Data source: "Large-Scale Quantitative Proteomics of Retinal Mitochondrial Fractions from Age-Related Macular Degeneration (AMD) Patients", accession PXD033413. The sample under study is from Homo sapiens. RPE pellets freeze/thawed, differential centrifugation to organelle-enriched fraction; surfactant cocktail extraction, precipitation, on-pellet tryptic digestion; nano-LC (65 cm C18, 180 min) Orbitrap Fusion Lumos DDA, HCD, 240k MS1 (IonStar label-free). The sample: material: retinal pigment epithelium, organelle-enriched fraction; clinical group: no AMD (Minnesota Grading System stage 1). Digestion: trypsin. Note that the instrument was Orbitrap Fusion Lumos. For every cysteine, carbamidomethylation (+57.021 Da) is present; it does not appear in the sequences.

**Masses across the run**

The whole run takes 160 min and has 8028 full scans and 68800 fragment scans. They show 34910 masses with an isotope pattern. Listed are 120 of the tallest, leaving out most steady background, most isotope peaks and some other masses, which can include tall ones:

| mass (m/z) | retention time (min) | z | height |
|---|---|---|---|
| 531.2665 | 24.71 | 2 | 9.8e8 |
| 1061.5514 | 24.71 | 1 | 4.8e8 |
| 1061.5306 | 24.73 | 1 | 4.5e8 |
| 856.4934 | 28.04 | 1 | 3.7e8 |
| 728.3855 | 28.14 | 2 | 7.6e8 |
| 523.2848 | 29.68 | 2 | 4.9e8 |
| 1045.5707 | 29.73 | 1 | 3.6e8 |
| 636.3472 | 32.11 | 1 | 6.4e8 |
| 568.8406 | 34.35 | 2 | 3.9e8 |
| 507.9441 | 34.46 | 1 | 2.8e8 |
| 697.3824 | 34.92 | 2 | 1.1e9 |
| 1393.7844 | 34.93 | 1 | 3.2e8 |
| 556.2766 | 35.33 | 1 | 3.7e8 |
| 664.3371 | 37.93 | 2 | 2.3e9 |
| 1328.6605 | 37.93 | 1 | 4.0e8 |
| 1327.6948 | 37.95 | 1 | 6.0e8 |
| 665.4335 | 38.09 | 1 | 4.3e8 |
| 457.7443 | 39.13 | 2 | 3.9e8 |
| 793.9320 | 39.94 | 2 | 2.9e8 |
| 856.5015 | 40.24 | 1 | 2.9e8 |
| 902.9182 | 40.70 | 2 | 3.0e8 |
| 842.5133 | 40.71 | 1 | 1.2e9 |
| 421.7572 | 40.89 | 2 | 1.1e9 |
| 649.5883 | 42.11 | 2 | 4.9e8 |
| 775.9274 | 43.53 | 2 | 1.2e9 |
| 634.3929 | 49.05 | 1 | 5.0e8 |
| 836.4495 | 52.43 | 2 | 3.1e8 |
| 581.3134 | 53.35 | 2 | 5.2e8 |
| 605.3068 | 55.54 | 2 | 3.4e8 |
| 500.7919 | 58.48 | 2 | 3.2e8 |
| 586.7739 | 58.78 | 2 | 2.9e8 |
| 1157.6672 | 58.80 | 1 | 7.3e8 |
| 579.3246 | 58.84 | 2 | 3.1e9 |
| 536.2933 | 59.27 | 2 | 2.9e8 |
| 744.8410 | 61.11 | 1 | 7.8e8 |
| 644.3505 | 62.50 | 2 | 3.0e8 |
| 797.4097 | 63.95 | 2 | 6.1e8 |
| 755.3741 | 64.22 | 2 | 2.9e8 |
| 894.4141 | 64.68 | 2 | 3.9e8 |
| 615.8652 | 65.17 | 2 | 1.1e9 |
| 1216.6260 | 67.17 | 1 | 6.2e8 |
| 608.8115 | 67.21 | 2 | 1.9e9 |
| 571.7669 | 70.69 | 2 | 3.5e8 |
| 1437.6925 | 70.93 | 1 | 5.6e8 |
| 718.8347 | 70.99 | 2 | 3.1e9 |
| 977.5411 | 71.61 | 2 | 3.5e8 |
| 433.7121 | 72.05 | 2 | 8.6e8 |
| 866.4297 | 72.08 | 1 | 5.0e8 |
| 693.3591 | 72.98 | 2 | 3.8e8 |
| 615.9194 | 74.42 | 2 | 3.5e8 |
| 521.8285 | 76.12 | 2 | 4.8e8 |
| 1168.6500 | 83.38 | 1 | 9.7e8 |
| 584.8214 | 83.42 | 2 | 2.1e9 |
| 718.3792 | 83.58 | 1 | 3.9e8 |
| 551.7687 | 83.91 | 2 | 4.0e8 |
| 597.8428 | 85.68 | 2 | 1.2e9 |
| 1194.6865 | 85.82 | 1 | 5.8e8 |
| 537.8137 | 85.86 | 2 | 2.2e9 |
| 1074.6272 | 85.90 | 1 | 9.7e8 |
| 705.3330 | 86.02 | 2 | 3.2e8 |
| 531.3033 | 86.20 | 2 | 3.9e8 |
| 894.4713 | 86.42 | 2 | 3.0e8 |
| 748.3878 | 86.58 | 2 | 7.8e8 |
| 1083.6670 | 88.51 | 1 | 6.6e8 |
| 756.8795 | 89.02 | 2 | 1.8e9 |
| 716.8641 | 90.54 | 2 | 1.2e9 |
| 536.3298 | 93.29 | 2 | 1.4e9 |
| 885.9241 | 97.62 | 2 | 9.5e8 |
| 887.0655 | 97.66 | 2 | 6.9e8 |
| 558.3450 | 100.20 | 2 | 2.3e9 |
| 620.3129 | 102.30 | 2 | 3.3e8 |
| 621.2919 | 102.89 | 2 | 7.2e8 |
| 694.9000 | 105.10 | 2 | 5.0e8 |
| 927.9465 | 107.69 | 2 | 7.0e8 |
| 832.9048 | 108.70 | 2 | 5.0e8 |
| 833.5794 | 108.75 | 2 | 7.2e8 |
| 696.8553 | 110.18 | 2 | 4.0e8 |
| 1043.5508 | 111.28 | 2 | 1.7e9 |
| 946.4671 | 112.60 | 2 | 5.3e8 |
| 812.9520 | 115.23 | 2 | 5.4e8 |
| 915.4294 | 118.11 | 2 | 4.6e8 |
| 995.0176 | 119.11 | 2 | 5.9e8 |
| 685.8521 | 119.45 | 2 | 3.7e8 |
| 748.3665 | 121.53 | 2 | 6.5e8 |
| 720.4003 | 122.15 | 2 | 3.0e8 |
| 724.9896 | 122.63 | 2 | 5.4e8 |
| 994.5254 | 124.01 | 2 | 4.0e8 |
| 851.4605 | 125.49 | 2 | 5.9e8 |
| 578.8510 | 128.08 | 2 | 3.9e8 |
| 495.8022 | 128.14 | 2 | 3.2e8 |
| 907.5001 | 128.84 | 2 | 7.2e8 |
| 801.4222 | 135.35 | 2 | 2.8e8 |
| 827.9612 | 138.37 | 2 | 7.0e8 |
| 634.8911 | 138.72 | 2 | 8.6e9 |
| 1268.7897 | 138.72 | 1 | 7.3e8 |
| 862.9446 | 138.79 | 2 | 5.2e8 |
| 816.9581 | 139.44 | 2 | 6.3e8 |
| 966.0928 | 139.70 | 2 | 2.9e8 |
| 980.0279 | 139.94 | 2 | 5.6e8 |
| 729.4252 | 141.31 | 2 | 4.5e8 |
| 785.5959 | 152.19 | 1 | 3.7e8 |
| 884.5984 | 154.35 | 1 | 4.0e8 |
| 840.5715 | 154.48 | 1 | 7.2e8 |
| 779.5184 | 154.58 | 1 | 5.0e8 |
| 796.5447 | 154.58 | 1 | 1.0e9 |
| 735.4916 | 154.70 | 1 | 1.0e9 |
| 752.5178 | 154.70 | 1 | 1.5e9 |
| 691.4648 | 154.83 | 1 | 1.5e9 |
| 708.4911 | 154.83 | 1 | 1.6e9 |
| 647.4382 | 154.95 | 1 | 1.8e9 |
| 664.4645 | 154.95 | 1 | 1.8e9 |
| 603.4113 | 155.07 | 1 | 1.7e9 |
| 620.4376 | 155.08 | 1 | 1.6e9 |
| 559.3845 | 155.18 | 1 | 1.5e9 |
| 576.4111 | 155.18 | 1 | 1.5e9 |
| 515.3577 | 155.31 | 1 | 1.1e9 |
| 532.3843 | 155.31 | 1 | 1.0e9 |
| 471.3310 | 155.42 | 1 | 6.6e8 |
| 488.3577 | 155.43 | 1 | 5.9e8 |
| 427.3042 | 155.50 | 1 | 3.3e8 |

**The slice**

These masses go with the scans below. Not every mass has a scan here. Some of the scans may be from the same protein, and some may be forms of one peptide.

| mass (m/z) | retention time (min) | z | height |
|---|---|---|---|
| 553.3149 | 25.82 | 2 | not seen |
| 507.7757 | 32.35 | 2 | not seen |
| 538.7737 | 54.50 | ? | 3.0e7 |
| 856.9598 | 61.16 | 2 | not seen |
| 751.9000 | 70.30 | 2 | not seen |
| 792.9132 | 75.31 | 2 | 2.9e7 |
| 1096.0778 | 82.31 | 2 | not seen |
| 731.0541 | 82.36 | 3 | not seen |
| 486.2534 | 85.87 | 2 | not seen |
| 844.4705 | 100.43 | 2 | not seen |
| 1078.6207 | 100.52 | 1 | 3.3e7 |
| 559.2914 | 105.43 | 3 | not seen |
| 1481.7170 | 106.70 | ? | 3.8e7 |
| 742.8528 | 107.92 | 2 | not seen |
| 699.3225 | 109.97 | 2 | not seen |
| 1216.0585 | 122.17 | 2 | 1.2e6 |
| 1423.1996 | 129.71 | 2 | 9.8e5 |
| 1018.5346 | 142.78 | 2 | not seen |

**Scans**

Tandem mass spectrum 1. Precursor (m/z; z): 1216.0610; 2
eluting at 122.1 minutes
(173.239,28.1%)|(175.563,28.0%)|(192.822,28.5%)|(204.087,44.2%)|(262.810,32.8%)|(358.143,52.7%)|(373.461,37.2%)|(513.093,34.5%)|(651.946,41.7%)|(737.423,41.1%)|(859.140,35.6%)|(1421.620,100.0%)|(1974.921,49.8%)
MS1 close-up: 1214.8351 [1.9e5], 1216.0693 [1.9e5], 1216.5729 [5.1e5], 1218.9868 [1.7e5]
Interpreted peaks: y(11) 1421.62, y(17) 1974.92, b(3) +MPE 358.14
Putative IDs:
  MPEVPGLQSAPSCWTVLCQDR: 0.60

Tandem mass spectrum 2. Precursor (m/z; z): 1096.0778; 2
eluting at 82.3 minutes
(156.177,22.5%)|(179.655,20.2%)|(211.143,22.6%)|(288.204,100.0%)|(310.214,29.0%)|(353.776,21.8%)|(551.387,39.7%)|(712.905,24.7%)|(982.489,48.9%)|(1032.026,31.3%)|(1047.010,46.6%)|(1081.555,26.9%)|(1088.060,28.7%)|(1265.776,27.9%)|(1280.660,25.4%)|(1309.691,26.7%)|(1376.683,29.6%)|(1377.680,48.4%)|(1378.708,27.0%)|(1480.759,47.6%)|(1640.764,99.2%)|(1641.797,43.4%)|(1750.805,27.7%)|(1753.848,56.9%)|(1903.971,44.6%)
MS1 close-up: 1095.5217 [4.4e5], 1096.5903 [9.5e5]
Interpreted peaks: y(2) +LR 288.20, y(8) 982.49, y(9) +V 1081.56, y(13) 1480.76, y(14) +C 1640.76, y(15) +L 1753.85, y(18)^2+ +PLV 1032.03, b(5) 551.39, b(17) 1903.97, internal-PL 211.14
Putative IDs:
  KPLVLCGDLNVAHEEIDLR: 0.90

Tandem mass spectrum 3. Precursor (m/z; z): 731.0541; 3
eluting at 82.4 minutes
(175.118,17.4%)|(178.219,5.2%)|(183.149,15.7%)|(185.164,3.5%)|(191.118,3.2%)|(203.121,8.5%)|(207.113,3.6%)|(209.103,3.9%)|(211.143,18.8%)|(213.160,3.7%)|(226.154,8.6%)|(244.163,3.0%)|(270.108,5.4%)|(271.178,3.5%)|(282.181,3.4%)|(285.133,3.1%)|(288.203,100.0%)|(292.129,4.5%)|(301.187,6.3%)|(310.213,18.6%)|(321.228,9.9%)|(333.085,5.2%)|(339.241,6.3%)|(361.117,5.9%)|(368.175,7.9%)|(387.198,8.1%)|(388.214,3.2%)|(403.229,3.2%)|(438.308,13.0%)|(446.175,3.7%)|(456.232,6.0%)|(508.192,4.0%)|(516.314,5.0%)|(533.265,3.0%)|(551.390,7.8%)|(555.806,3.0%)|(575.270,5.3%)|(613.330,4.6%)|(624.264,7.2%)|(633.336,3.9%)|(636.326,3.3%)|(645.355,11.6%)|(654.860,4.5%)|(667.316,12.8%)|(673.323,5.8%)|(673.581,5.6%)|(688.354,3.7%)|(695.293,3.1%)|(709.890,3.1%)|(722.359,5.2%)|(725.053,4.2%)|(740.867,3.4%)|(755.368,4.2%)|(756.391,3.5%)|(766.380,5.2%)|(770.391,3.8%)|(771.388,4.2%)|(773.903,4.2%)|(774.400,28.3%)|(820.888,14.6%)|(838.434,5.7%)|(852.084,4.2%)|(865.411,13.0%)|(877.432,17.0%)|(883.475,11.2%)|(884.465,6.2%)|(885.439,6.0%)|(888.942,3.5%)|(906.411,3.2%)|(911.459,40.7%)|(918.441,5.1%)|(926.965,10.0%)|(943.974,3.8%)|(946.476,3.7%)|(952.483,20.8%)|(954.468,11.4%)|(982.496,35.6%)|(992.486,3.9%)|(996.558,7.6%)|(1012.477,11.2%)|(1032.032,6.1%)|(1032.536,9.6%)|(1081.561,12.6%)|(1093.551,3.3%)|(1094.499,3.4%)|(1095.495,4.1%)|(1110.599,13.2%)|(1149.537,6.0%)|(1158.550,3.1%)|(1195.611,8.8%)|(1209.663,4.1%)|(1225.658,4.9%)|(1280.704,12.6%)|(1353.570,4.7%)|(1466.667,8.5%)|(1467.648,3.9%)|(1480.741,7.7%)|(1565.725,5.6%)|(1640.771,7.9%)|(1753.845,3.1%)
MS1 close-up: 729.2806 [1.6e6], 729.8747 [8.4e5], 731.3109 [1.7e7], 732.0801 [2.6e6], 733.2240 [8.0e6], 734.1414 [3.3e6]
Same neutral mass as scan 2, in a different charge state and at about the same time. Recurring here: that scan's b(5), y(2), y(8), y(9), y(13), y(14), y(15) and y(18)^2+.
Interpreted peaks: y(1) +R 175.12, y(2) +L 288.20, y(3) +D 403.23, y(4) +I 516.31, y(5) +E 645.36, y(6) +E 774.40, y(7) +H 911.46, y(7)^2+ 456.23, y(8) +A 982.50, y(9) +V 1081.56, y(10) +N 1195.61, y(11)^2+ +L 654.86, y(13) +GD 1480.74, y(13)^2+ 740.87, y(14) +C 1640.77, y(14)^2+ 820.89, y(15) +L 1753.85, y(15)^2+ 877.43, y(16)^2+ +V 926.97, y(18)^2+ +PL 1032.03, y(18)^3+ 688.35, b(2) +KP 226.15, b(3) +L 339.24, b(4) +V 438.31, b(5) +L 551.39, b(8) +CGD 883.48, b(9) +L 996.56, b(10) +N 1110.60, b(10)^2+ 555.81, b(11) +V 1209.66, b(12) +A 1280.70, b(14)^2+ +HE 773.90, b(15)^2+ +E 838.43, b(17)^2+ +ID 952.48, y(2)-17 271.18, y(6)-18 756.39, y(16)-17^2+ 918.44, b(3)-18 321.23, b(4)-17^2+ 211.14, b(17)-17^2+ 943.97, prec-18^3+ 725.05, internal-LV-28 185.16, internal-AH 209.10, internal-LV 213.16, internal-PLV 310.21, internal-CGD 333.09, y(18)^2+ iso1 1032.54
Putative IDs:
  KPLVLCGDLNVAHEEIDLR: 0.99

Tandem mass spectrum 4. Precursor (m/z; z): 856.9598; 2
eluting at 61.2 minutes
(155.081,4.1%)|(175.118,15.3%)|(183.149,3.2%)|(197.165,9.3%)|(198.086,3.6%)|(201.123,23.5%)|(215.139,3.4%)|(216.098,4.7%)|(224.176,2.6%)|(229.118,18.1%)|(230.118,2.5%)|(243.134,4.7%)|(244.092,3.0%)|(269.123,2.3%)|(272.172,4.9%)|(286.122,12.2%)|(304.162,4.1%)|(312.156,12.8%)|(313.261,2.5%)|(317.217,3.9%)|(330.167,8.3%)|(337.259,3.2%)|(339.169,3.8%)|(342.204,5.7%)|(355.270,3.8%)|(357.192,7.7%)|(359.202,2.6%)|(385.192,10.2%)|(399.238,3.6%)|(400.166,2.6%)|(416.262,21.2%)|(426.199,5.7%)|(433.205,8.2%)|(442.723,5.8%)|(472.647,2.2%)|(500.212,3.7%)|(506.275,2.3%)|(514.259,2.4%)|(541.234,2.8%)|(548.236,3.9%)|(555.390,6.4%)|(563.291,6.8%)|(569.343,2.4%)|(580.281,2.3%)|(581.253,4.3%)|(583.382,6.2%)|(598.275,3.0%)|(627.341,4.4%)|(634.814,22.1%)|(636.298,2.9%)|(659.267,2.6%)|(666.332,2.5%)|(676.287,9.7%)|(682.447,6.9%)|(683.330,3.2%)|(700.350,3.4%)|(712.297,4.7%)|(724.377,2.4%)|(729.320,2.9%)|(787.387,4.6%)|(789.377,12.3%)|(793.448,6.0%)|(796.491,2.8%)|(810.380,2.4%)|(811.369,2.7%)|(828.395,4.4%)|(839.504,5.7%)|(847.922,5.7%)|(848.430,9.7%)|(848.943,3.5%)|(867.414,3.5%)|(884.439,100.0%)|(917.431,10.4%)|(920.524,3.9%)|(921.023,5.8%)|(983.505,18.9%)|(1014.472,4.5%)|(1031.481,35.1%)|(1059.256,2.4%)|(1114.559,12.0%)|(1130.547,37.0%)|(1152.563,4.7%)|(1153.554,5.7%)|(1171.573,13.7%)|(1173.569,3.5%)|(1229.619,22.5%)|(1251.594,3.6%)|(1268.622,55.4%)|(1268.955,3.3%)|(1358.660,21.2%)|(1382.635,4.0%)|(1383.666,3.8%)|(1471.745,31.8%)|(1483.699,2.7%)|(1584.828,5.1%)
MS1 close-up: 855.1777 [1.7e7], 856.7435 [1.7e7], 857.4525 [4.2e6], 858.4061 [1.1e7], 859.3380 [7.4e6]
Interpreted peaks: y(1) +R 175.12, y(2) +E 304.16, y(3) +E 433.21, y(4) +D 548.24, y(5) +Q 676.29, y(6) +I 789.38, y(7) +Q 917.43, y(8) +N 1031.48, y(9) +V 1130.55, y(10) +V 1229.62, y(11) +E 1358.66, y(12) +L 1471.75, y(13) +I 1584.83, b(3) +KIL 355.27, b(5) +EV 583.38, b(6) +V 682.45, b(7) +N 796.49, y(5)-17 659.27, b(2)-18 224.18, b(3)-18 337.26, a(5) 555.39, internal-LEV 342.20
Putative IDs:
  KILEVVNQIQDEER: 0.99

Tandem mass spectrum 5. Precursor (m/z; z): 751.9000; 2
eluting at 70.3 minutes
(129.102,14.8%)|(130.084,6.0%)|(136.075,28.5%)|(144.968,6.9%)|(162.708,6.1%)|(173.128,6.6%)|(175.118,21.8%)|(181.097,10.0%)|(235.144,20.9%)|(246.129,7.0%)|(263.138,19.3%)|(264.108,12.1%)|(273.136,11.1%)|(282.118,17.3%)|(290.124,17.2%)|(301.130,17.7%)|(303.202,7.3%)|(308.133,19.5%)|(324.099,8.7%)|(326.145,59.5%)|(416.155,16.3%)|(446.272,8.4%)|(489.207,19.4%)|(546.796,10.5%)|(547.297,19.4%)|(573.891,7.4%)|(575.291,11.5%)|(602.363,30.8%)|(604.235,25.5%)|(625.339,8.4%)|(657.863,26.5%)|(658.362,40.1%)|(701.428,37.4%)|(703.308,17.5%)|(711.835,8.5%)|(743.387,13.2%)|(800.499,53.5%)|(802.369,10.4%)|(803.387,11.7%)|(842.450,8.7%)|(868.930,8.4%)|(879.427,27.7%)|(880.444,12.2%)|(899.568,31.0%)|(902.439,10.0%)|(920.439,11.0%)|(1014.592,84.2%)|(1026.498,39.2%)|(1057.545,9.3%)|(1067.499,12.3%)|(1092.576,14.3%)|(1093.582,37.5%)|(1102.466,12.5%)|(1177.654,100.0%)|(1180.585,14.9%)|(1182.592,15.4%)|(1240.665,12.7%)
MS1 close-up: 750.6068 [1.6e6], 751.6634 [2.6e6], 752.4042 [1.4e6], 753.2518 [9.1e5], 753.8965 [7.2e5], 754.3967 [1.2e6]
Interpreted peaks: y(1) +R 175.12, y(4) +LSA 446.27, y(6) +GV 602.36, y(7) +V 701.43, y(8) +V 800.50, y(9) +V 899.57, y(10) +D 1014.59, y(11) +Y 1177.65, y(12)^2+ +H 657.86, b(3) +STH 326.15, b(4) +Y 489.21, b(5) +D 604.24, b(6) +V 703.31, b(7) +V 802.37, b(10) +VGV 1057.55, b(3)-18 308.13, prec-17^2+ 743.39, internal-HY-28 273.14, internal-HY 301.13, internal-HYD 416.16, imm. Y 136.08, y(12)^2+ iso1 658.36
Putative IDs:
  STHYDVVVGVLSAR: 0.99

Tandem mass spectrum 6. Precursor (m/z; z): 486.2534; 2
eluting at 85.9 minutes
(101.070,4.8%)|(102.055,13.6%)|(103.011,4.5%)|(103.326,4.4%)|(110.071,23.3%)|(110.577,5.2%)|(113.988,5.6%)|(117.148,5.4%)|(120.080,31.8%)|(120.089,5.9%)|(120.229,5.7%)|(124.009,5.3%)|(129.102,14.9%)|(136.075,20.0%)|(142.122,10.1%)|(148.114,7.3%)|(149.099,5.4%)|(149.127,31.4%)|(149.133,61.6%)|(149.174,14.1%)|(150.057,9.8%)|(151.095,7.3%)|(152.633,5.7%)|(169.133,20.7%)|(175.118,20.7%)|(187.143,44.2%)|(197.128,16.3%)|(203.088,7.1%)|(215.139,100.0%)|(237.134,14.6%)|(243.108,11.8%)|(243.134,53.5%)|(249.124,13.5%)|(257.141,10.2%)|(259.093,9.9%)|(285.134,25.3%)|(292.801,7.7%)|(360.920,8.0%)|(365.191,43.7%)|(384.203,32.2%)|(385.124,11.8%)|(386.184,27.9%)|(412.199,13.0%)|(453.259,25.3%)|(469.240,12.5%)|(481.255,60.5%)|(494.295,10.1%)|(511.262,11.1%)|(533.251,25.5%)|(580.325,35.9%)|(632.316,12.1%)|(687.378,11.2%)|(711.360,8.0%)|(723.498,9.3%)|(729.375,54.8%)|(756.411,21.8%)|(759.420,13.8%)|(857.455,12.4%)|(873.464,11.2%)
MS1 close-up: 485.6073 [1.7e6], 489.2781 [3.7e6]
Interpreted peaks: y(1) +M 150.06, y(2) +V 249.12, y(3) +H 386.18, y(4) +F 533.25, y(5) +V 632.32, y(6) +P 729.38, y(6)^2+ 365.19, b(2) +IE 243.13, a(2) 215.14, internal-VFH 384.20, internal-PVFH 481.26, internal-PVFHV 580.33, imm. E 102.06, imm. H 110.07, imm. F 120.08
Putative IDs:
  IEPVFHVM: 0.99

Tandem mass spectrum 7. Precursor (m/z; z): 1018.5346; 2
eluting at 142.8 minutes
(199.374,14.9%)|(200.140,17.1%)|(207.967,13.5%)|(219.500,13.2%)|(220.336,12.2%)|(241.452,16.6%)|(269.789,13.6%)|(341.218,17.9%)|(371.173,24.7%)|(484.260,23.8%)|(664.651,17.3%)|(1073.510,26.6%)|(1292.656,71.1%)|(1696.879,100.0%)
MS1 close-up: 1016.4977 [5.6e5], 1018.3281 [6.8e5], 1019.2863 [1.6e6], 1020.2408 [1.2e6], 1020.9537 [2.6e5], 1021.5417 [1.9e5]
Interpreted peaks: y(12) 1292.66, b(3) +CPL 371.17, b(4) +I 484.26, b(16)-18 1696.88
Putative IDs:
  CPLIFLPPVSGTADVFFR: 0.60

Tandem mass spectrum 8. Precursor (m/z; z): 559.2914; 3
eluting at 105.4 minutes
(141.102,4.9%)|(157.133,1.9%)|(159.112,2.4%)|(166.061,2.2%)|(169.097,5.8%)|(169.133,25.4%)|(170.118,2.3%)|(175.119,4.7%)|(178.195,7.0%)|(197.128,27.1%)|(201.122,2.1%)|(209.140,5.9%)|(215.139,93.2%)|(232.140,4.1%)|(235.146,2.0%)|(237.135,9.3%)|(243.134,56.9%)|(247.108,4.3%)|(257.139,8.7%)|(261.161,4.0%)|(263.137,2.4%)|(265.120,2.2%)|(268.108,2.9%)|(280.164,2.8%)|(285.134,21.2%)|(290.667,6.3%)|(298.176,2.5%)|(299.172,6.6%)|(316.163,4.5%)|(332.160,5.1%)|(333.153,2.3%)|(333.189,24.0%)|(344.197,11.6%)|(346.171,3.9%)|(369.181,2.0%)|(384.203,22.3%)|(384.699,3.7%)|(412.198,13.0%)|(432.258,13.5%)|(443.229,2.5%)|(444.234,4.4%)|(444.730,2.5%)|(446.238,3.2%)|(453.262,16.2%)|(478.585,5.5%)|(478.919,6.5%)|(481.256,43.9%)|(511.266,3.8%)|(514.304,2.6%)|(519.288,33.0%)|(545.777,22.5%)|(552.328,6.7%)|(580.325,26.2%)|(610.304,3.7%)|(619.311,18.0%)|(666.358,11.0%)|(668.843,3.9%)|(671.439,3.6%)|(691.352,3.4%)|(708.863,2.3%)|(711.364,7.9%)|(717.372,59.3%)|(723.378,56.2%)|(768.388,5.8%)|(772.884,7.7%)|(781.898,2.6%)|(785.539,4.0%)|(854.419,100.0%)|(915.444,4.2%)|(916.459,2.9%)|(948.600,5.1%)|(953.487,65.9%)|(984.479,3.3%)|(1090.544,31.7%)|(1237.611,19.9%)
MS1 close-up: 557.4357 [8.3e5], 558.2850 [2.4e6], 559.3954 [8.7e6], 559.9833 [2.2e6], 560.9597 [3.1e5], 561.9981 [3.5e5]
Relative to scan 6, the neutral mass is about 704.36 Da heavier. Recurring here: that scan's b(2). Moved by the same mass, divided by the ion's charge: that scan's y(1) to 854.42 (y(8) here), y(3) to 1090.54 (y(10) here), y(4) to 1237.61 (y(11) here), y(6)^2+ to 717.37 (y(13)^2+ here).
Interpreted peaks: y(1) +R 175.12, y(2) +G 232.14, y(3) +T 333.19, y(4) +V 432.26, y(5) +S 519.29, y(6) +F 666.36, y(8) +MG 854.42, y(10) +HV 1090.54, y(10)^2+ 545.78, y(11) +F 1237.61, y(11)^2+ 619.31, y(12)^2+ +V 668.84, y(13)^2+ +P 717.37, y(13)^3+ 478.59, y(14)^2+ +E 781.90, b(2) +IE 243.13, b(6) 723.38, b(8) +VM 953.49, y(3)-17 316.16, y(11)-18^2+ 610.30, y(13)-17^2+ 708.86, y(14)-18^2+ 772.88, a(2) 215.14, internal-PV-28 169.13, internal-PV 197.13, internal-VT 201.12, internal-HV-28 209.14, internal-HV 237.14, internal-FH-28 257.14, internal-FH 285.13, internal-PVF 344.20, internal-VFH 384.20, internal-PVFH 481.26, internal-PVFHV 580.33, internal-PVFHVM 711.36, y(13)^3+ iso1 478.92
Putative IDs:
  IEPVFHVMGFSVTGR: 0.99

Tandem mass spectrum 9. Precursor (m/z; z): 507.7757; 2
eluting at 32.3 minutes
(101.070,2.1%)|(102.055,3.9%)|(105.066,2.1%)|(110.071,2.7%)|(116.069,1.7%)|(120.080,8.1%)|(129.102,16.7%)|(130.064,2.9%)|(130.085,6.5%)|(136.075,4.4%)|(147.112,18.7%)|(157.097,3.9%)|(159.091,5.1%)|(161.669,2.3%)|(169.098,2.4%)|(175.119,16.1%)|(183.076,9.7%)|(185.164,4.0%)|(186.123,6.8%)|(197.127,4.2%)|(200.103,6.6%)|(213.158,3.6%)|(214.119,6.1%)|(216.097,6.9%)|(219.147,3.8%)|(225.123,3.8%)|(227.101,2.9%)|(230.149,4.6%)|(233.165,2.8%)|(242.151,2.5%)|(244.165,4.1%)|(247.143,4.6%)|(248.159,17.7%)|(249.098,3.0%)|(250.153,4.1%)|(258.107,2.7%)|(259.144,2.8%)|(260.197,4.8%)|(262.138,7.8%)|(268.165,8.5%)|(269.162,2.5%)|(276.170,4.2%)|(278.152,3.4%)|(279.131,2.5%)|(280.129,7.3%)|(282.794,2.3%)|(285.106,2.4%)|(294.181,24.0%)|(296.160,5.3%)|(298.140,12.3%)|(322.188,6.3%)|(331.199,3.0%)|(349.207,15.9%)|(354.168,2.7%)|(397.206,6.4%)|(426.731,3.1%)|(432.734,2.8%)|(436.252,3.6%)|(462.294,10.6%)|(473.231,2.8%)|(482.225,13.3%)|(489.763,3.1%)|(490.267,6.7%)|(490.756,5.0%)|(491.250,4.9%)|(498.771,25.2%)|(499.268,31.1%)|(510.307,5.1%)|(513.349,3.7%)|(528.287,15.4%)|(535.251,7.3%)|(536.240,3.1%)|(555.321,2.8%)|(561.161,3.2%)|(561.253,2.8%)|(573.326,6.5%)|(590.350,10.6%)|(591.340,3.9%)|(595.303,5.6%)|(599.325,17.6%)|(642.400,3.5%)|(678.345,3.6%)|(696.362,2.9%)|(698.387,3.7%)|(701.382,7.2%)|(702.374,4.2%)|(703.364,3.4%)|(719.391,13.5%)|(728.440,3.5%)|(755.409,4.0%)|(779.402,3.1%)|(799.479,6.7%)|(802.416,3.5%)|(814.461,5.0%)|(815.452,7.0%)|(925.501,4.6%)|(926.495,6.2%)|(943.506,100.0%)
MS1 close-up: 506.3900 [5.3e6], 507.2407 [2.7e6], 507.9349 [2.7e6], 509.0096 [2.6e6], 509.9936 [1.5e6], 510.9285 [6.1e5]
Interpreted peaks: y(1) +K 147.11, y(2) +T 248.16, y(3) +T 349.21, y(4) +L 462.29, y(5) +E 591.34, y(6) +Q 719.39, b(2) +(pyro)-QA 183.08, b(3) +L 296.16, y(1)-18 129.10, y(1)-17 130.09, y(2)-18 230.15, y(3)-18 331.20, y(5)-18 573.33, y(6)-18 701.38, y(6)-17 702.37, y(7)-18 814.46, y(7)-17 815.45, b(3)-18 278.15, b(3)-17 279.13, b(5)-18 535.25, b(5)-17 536.24, a(3) 268.17, prec-18^2+ 498.77, prec-17^2+ 499.27, imm. Q 101.07, imm. E 102.06
Putative IDs:
  (pyro)-QALQELTTK: 0.99

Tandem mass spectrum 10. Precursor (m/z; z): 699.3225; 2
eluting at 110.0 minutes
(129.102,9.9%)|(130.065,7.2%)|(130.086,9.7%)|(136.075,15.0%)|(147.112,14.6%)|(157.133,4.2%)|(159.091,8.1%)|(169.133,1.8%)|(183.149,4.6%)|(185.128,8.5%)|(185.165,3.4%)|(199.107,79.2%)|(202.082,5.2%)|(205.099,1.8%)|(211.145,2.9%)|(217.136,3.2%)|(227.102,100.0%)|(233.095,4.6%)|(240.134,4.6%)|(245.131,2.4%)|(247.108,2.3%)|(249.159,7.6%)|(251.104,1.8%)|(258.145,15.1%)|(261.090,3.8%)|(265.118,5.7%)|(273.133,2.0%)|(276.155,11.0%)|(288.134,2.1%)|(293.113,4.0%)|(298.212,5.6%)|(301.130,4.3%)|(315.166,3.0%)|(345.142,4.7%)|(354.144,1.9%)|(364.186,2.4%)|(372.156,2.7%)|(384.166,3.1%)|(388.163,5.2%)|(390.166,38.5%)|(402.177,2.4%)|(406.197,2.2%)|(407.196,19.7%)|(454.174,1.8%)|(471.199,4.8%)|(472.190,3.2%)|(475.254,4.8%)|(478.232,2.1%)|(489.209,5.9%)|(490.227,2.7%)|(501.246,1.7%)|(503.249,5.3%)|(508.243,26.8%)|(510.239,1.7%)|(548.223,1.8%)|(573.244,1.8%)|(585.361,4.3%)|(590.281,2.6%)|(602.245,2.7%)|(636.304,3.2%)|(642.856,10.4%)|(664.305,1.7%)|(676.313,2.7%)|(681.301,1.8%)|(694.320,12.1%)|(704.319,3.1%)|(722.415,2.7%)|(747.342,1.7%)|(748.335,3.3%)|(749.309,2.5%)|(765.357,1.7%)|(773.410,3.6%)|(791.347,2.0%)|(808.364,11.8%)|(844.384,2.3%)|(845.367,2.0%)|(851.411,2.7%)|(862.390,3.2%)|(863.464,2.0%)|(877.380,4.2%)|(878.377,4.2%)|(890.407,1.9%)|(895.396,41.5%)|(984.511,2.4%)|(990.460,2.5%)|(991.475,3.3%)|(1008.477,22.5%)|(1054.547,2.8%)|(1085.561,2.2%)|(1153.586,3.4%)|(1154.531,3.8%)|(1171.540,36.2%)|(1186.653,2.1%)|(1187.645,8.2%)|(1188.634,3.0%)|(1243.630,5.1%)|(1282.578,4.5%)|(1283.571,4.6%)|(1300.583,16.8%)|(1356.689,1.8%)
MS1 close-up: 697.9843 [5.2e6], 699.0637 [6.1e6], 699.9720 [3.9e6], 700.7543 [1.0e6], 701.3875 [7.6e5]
Interpreted peaks: y(1) +K 147.11, y(2) +E 276.16, y(3) +M 407.20, y(4) +T 508.24, y(5) +W 694.32, y(6) +N 808.36, y(7) +S 895.40, y(8) +L 1008.48, y(9) +Y 1171.54, y(10) +E 1300.58, b(2) +PE 227.10, b(3) +Y 390.17, b(4) +L 503.25, b(5) +S 590.28, b(6) +N 704.32, b(7) +W 890.41, y(1)-18 129.10, y(1)-17 130.09, y(2)-18 258.15, y(4)-18 490.23, y(5)-18 676.31, y(7)-18 877.38, y(7)-17 878.38, y(10)-18 1282.58, b(3)-18 372.16, a(2) 199.11, a(4) 475.25, internal-SN 202.08, internal-TM-28 205.10, internal-TM 233.10, internal-ME 261.09, internal-EY-28 265.12, internal-NW-28 273.13, internal-WT 288.13, internal-EY 293.11, internal-NW 301.13, internal-LSN 315.17, internal-YLS 364.19, internal-NWT-18 384.17, internal-SNW 388.16, internal-NWT 402.18, internal-EYL 406.20, internal-YLSN 478.23, internal-SNWT 489.21, internal-LSNW 501.25, imm. Y 136.08, imm. W 159.09, y(10)-18 iso1 1283.57
Putative IDs:
  PEYLSNWTMEK: 0.99

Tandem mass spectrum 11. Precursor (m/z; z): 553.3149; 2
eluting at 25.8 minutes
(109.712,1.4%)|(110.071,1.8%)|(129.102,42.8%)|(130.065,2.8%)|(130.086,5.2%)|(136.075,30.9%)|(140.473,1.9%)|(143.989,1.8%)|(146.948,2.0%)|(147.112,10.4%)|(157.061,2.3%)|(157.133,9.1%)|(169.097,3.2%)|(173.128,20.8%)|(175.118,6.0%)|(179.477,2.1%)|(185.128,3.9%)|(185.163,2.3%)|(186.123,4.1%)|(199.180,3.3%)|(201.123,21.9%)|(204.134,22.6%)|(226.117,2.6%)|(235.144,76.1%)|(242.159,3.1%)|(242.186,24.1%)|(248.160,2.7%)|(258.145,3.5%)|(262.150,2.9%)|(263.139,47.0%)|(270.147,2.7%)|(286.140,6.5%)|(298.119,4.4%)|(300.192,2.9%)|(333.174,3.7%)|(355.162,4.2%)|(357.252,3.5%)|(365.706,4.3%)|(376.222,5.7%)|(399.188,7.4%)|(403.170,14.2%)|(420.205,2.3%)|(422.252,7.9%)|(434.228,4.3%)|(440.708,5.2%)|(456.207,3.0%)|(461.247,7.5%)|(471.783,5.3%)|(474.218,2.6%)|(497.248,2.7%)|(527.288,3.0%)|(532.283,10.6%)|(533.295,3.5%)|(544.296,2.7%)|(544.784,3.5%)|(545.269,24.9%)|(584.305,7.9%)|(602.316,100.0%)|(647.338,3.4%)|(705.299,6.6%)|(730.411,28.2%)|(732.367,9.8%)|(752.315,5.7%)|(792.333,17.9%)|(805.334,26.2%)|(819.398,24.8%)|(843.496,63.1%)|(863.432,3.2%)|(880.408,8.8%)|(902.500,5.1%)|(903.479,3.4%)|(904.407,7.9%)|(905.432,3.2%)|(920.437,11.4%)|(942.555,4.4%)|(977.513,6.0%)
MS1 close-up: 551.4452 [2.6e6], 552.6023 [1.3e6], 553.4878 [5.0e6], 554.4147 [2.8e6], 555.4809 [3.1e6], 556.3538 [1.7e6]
Interpreted peaks: y(1) +K 147.11, y(2) +G 204.13, y(3) +E 333.17, y(4) +T 434.23, y(6) +PA 602.32, y(7) +K 730.41, y(7)^2+ 365.71, y(8) +L 843.50, y(8)^2+ 422.25, y(9) +V 942.56, y(9)^2+ 471.78, b(2) +YV 263.14, b(3) +L 376.22, b(8) 902.50, y(1)-18 129.10, y(1)-17 130.09, y(2)-18 186.12, y(6)-18 584.31, a(2) 235.14, internal-PA 169.10, internal-LK 242.19, internal-PAT 270.15, internal-PATE 399.19, internal-PATEG 456.21, imm. Y 136.08
Putative IDs:
  YVLKPATEGK: 0.99

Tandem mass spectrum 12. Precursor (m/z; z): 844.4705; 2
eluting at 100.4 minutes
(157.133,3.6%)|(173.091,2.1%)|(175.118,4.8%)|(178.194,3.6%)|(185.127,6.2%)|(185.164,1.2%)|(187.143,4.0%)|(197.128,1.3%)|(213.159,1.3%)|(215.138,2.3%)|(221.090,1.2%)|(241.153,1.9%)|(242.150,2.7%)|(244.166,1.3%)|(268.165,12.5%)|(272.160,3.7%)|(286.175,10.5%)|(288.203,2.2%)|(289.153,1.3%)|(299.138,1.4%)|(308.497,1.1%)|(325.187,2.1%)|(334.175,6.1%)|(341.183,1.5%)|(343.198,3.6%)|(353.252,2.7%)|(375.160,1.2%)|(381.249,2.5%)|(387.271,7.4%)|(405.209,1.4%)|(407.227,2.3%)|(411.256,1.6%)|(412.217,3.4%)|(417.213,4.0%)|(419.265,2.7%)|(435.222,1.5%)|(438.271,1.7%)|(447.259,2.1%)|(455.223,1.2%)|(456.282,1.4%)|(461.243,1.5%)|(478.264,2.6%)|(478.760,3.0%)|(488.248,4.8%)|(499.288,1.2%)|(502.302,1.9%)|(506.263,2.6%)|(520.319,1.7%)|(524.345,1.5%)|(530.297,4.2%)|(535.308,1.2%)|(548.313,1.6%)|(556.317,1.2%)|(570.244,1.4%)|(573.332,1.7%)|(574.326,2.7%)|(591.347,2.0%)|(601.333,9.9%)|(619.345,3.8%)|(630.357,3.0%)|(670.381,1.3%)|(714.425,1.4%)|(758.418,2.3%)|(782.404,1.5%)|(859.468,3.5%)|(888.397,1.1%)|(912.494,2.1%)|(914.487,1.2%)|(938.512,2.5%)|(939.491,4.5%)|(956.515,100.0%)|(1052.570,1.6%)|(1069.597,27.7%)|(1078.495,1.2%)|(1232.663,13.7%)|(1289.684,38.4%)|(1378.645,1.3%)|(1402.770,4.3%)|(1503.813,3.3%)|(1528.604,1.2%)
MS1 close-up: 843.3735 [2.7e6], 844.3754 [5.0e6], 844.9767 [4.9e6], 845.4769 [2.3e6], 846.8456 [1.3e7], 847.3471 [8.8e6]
Interpreted peaks: y(1) +R 175.12, y(2) +L 288.20, y(3) +V 387.27, y(4) +D 502.30, y(5) +Q 630.36, y(6) +Q 758.42, y(7) +T 859.47, y(8) +P 956.52, y(8)^2+ 478.76, y(9) +L 1069.60, y(9)^2+ 535.31, y(10) +Y 1232.66, y(11) +G 1289.68, y(12) +L 1402.77, y(13) +T 1503.81, b(2) +IA 185.13, b(3) +T 286.18, b(5) +LG 456.28, b(6) +Y 619.35, y(8)-18 938.51, y(8)-17 939.49, y(9)-17 1052.57, b(3)-18 268.17, b(4)-18 381.25, b(5)-18 438.27, b(6)-18 601.33, b(7)-18 714.43, a(2) 157.13, a(6) 591.35, internal-AT 173.09, internal-VL-28 185.16, internal-TL-28 187.14, internal-TL-18 197.13, internal-VL 213.16, internal-TL 215.14, internal-GY 221.09, internal-TLG 272.16, internal-LGY 334.18, internal-ATLG 343.20, internal-TLGY 435.22, internal-LGYL 447.26, internal-PTQQ 455.22
Putative IDs:
  IATLGYLPTQQDVLR: 0.99

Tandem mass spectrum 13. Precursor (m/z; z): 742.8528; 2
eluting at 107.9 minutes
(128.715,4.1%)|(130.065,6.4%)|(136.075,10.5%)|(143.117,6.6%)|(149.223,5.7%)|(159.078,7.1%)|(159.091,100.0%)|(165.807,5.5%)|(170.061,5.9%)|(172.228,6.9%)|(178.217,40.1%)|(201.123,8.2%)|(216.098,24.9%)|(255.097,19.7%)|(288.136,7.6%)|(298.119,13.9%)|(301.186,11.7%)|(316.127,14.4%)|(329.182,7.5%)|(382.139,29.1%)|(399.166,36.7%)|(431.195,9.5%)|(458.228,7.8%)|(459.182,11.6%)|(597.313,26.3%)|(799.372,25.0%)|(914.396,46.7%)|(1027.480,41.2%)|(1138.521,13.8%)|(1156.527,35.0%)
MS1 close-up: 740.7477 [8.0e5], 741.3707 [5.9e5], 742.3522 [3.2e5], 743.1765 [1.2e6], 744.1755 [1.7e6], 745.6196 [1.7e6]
Interpreted peaks: y(5) 597.31, y(7) +SD 799.37, y(8) +D 914.40, y(9) +I 1027.48, y(10) +E 1156.53, b(2) +TG 159.08, b(3) +G 216.10, b(4) +L 329.18, b(5) +E 458.23, y(10)-18 1138.52, a(4) 301.19
Putative IDs:
  TGGLEIDSDFGGFR(me): 0.80

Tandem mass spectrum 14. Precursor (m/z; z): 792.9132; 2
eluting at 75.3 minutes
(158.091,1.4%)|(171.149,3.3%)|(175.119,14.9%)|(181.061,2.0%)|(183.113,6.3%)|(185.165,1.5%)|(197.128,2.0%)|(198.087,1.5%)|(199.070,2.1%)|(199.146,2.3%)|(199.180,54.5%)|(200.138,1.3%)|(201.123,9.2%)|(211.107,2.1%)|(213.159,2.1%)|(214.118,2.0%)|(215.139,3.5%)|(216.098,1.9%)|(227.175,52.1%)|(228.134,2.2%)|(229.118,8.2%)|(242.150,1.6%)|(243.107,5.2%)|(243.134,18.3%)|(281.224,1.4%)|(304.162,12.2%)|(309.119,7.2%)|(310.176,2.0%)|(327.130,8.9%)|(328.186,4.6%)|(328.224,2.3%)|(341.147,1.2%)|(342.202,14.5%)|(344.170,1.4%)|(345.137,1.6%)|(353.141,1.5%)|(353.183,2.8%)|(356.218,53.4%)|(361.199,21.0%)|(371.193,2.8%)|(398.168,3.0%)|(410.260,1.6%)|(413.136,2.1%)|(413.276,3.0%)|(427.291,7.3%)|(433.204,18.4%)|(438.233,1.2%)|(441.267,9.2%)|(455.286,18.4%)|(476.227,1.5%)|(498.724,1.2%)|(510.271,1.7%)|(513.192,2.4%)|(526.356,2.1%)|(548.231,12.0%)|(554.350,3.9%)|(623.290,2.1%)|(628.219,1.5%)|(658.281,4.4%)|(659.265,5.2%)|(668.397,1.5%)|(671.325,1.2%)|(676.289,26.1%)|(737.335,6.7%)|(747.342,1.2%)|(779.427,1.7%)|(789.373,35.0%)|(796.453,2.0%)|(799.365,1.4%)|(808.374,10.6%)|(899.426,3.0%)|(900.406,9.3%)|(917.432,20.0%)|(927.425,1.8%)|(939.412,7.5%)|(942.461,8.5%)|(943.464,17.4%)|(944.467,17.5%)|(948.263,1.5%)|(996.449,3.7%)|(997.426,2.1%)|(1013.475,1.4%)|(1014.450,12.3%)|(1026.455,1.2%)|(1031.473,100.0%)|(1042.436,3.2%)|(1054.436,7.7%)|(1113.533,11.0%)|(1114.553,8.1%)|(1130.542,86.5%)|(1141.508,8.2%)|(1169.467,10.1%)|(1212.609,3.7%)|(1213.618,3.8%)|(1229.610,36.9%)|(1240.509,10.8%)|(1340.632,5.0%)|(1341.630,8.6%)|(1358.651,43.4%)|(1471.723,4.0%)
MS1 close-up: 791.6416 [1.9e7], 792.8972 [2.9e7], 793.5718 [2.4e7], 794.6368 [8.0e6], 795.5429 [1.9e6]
Compared with scan 4, this peptide measures about 128.09 Da lighter. The peaks in common include that scan's y(5), y(6), y(7), y(8), y(9), y(10), y(11) and y(12). Moved by the same mass: that scan's b(3) to 227.18 (b(2) here), b(5) to 455.29 (b(4) here), b(6) to 554.35 (b(5) here), b(7) to 668.40 (b(6) here).
Interpreted peaks: y(1) +R 175.12, y(2) +E 304.16, y(3) +E 433.20, y(4) +D 548.23, y(5) +Q 676.29, y(6) +I 789.37, y(7) +Q 917.43, y(8) +N 1031.47, y(9) +V 1130.54, y(10) +V 1229.61, y(11) +E 1358.65, y(12) +L 1471.72, b(2) +IL 227.18, b(3) +E 356.22, b(4) +V 455.29, b(5) +V 554.35, b(6) +N 668.40, b(7) +Q 796.45, y(1)-17 158.09, y(5)-18 658.28, y(5)-17 659.27, y(7)-18 899.43, y(7)-17 900.41, y(8)-17 1014.45, y(11)-18 1340.63, y(11)-17 1341.63, b(7)-17 779.43, a(2) 199.18, a(3) 328.22, a(4) 427.29, a(5) 526.36, internal-VV-28 171.15, internal-VV 199.15, internal-EV-28 201.12, internal-EV-18 211.11, internal-VN 214.12, internal-LE-28 215.14, internal-EV 229.12, internal-QI 242.15, internal-NQ 243.11, internal-LE 243.13, internal-EVV-18 310.18, internal-EVV 328.19, internal-LEV 342.20, internal-LEVV 441.27
Putative IDs:
  ILEVVNQIQDEER: 0.99

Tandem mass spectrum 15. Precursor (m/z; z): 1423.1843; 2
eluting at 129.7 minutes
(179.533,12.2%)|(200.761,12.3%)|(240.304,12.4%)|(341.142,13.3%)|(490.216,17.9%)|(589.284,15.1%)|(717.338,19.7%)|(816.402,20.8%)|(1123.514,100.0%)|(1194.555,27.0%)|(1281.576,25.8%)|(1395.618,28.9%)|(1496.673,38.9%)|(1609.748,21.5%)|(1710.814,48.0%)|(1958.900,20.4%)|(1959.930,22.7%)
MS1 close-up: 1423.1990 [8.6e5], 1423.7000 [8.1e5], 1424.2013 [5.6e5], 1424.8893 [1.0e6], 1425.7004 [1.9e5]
Interpreted peaks: y(9) 1123.51, y(10) +A 1194.56, y(11) +S 1281.58, y(12) +N 1395.62, y(13) +T 1496.67, y(14) +L 1609.75, y(15) +T 1710.81, y(17) +TF 1958.90, b(5) 490.22, b(6) +V 589.28, b(7) +Q 717.34, b(8) +V 816.40
Putative IDs:
  SLSSDVQVATFTLTNSAPMTQSFQER: 0.90

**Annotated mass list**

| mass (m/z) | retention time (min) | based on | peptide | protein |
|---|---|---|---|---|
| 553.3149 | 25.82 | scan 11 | YVLKPATEGK | ATAD3A (or a close relative) |
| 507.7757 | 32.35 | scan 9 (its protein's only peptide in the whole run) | (pyro)-QALQELTTK | BLOC1S6 (rests on one peptide) |
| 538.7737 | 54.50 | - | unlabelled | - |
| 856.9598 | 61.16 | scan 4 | KILEVVNQIQDEER | ENDOD1 |
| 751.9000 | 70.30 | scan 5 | STHYDVVVGVLSAR | B3GALNT2 |
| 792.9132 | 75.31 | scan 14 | ILEVVNQIQDEER | ENDOD1 |
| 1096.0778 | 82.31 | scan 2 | KPLVLCGDLNVAHEEIDLR | APEX1 |
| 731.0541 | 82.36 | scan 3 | KPLVLCGDLNVAHEEIDLR | APEX1 |
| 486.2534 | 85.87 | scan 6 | IEPVFHVM | NOMO2 (or a close relative) |
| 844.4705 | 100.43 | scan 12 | IATLGYLPTQQDVLR | GNA11 |
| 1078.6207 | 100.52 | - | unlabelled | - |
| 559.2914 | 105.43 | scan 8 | IEPVFHVMGFSVTGR | NOMO2 (or a close relative) |
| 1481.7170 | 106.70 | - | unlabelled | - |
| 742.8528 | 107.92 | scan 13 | TGGLEIDSDFGGFR(me) (uncertain) | AIFM1, if the peptide is right |
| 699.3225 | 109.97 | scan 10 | PEYLSNWTMEK | AIFM1 |
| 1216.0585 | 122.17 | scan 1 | MPEVPGLQSAPSCWTVLCQDR (uncertain) | VPS16, if the peptide is right |
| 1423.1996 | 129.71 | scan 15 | SLSSDVQVATFTLTNSAPMTQSFQER | ENDOD1 |
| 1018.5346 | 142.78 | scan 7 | CPLIFLPPVSGTADVFFR (uncertain) | SPG21, if the peptide is right |

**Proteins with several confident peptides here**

- Scans 4, 14 and 15: 3 peptides of Endonuclease domain-containing 1 protein (ENDOD1, O94919). These scans cover residues 148-173 and 281-294 of its 500 residues.
- Scans 6 and 8: 2 peptides of BOS complex subunit NOMO2 (NOMO2, Q5JPE7). These scans cover residues 320-334 of its 1267 residues. Each could also come from a close relative.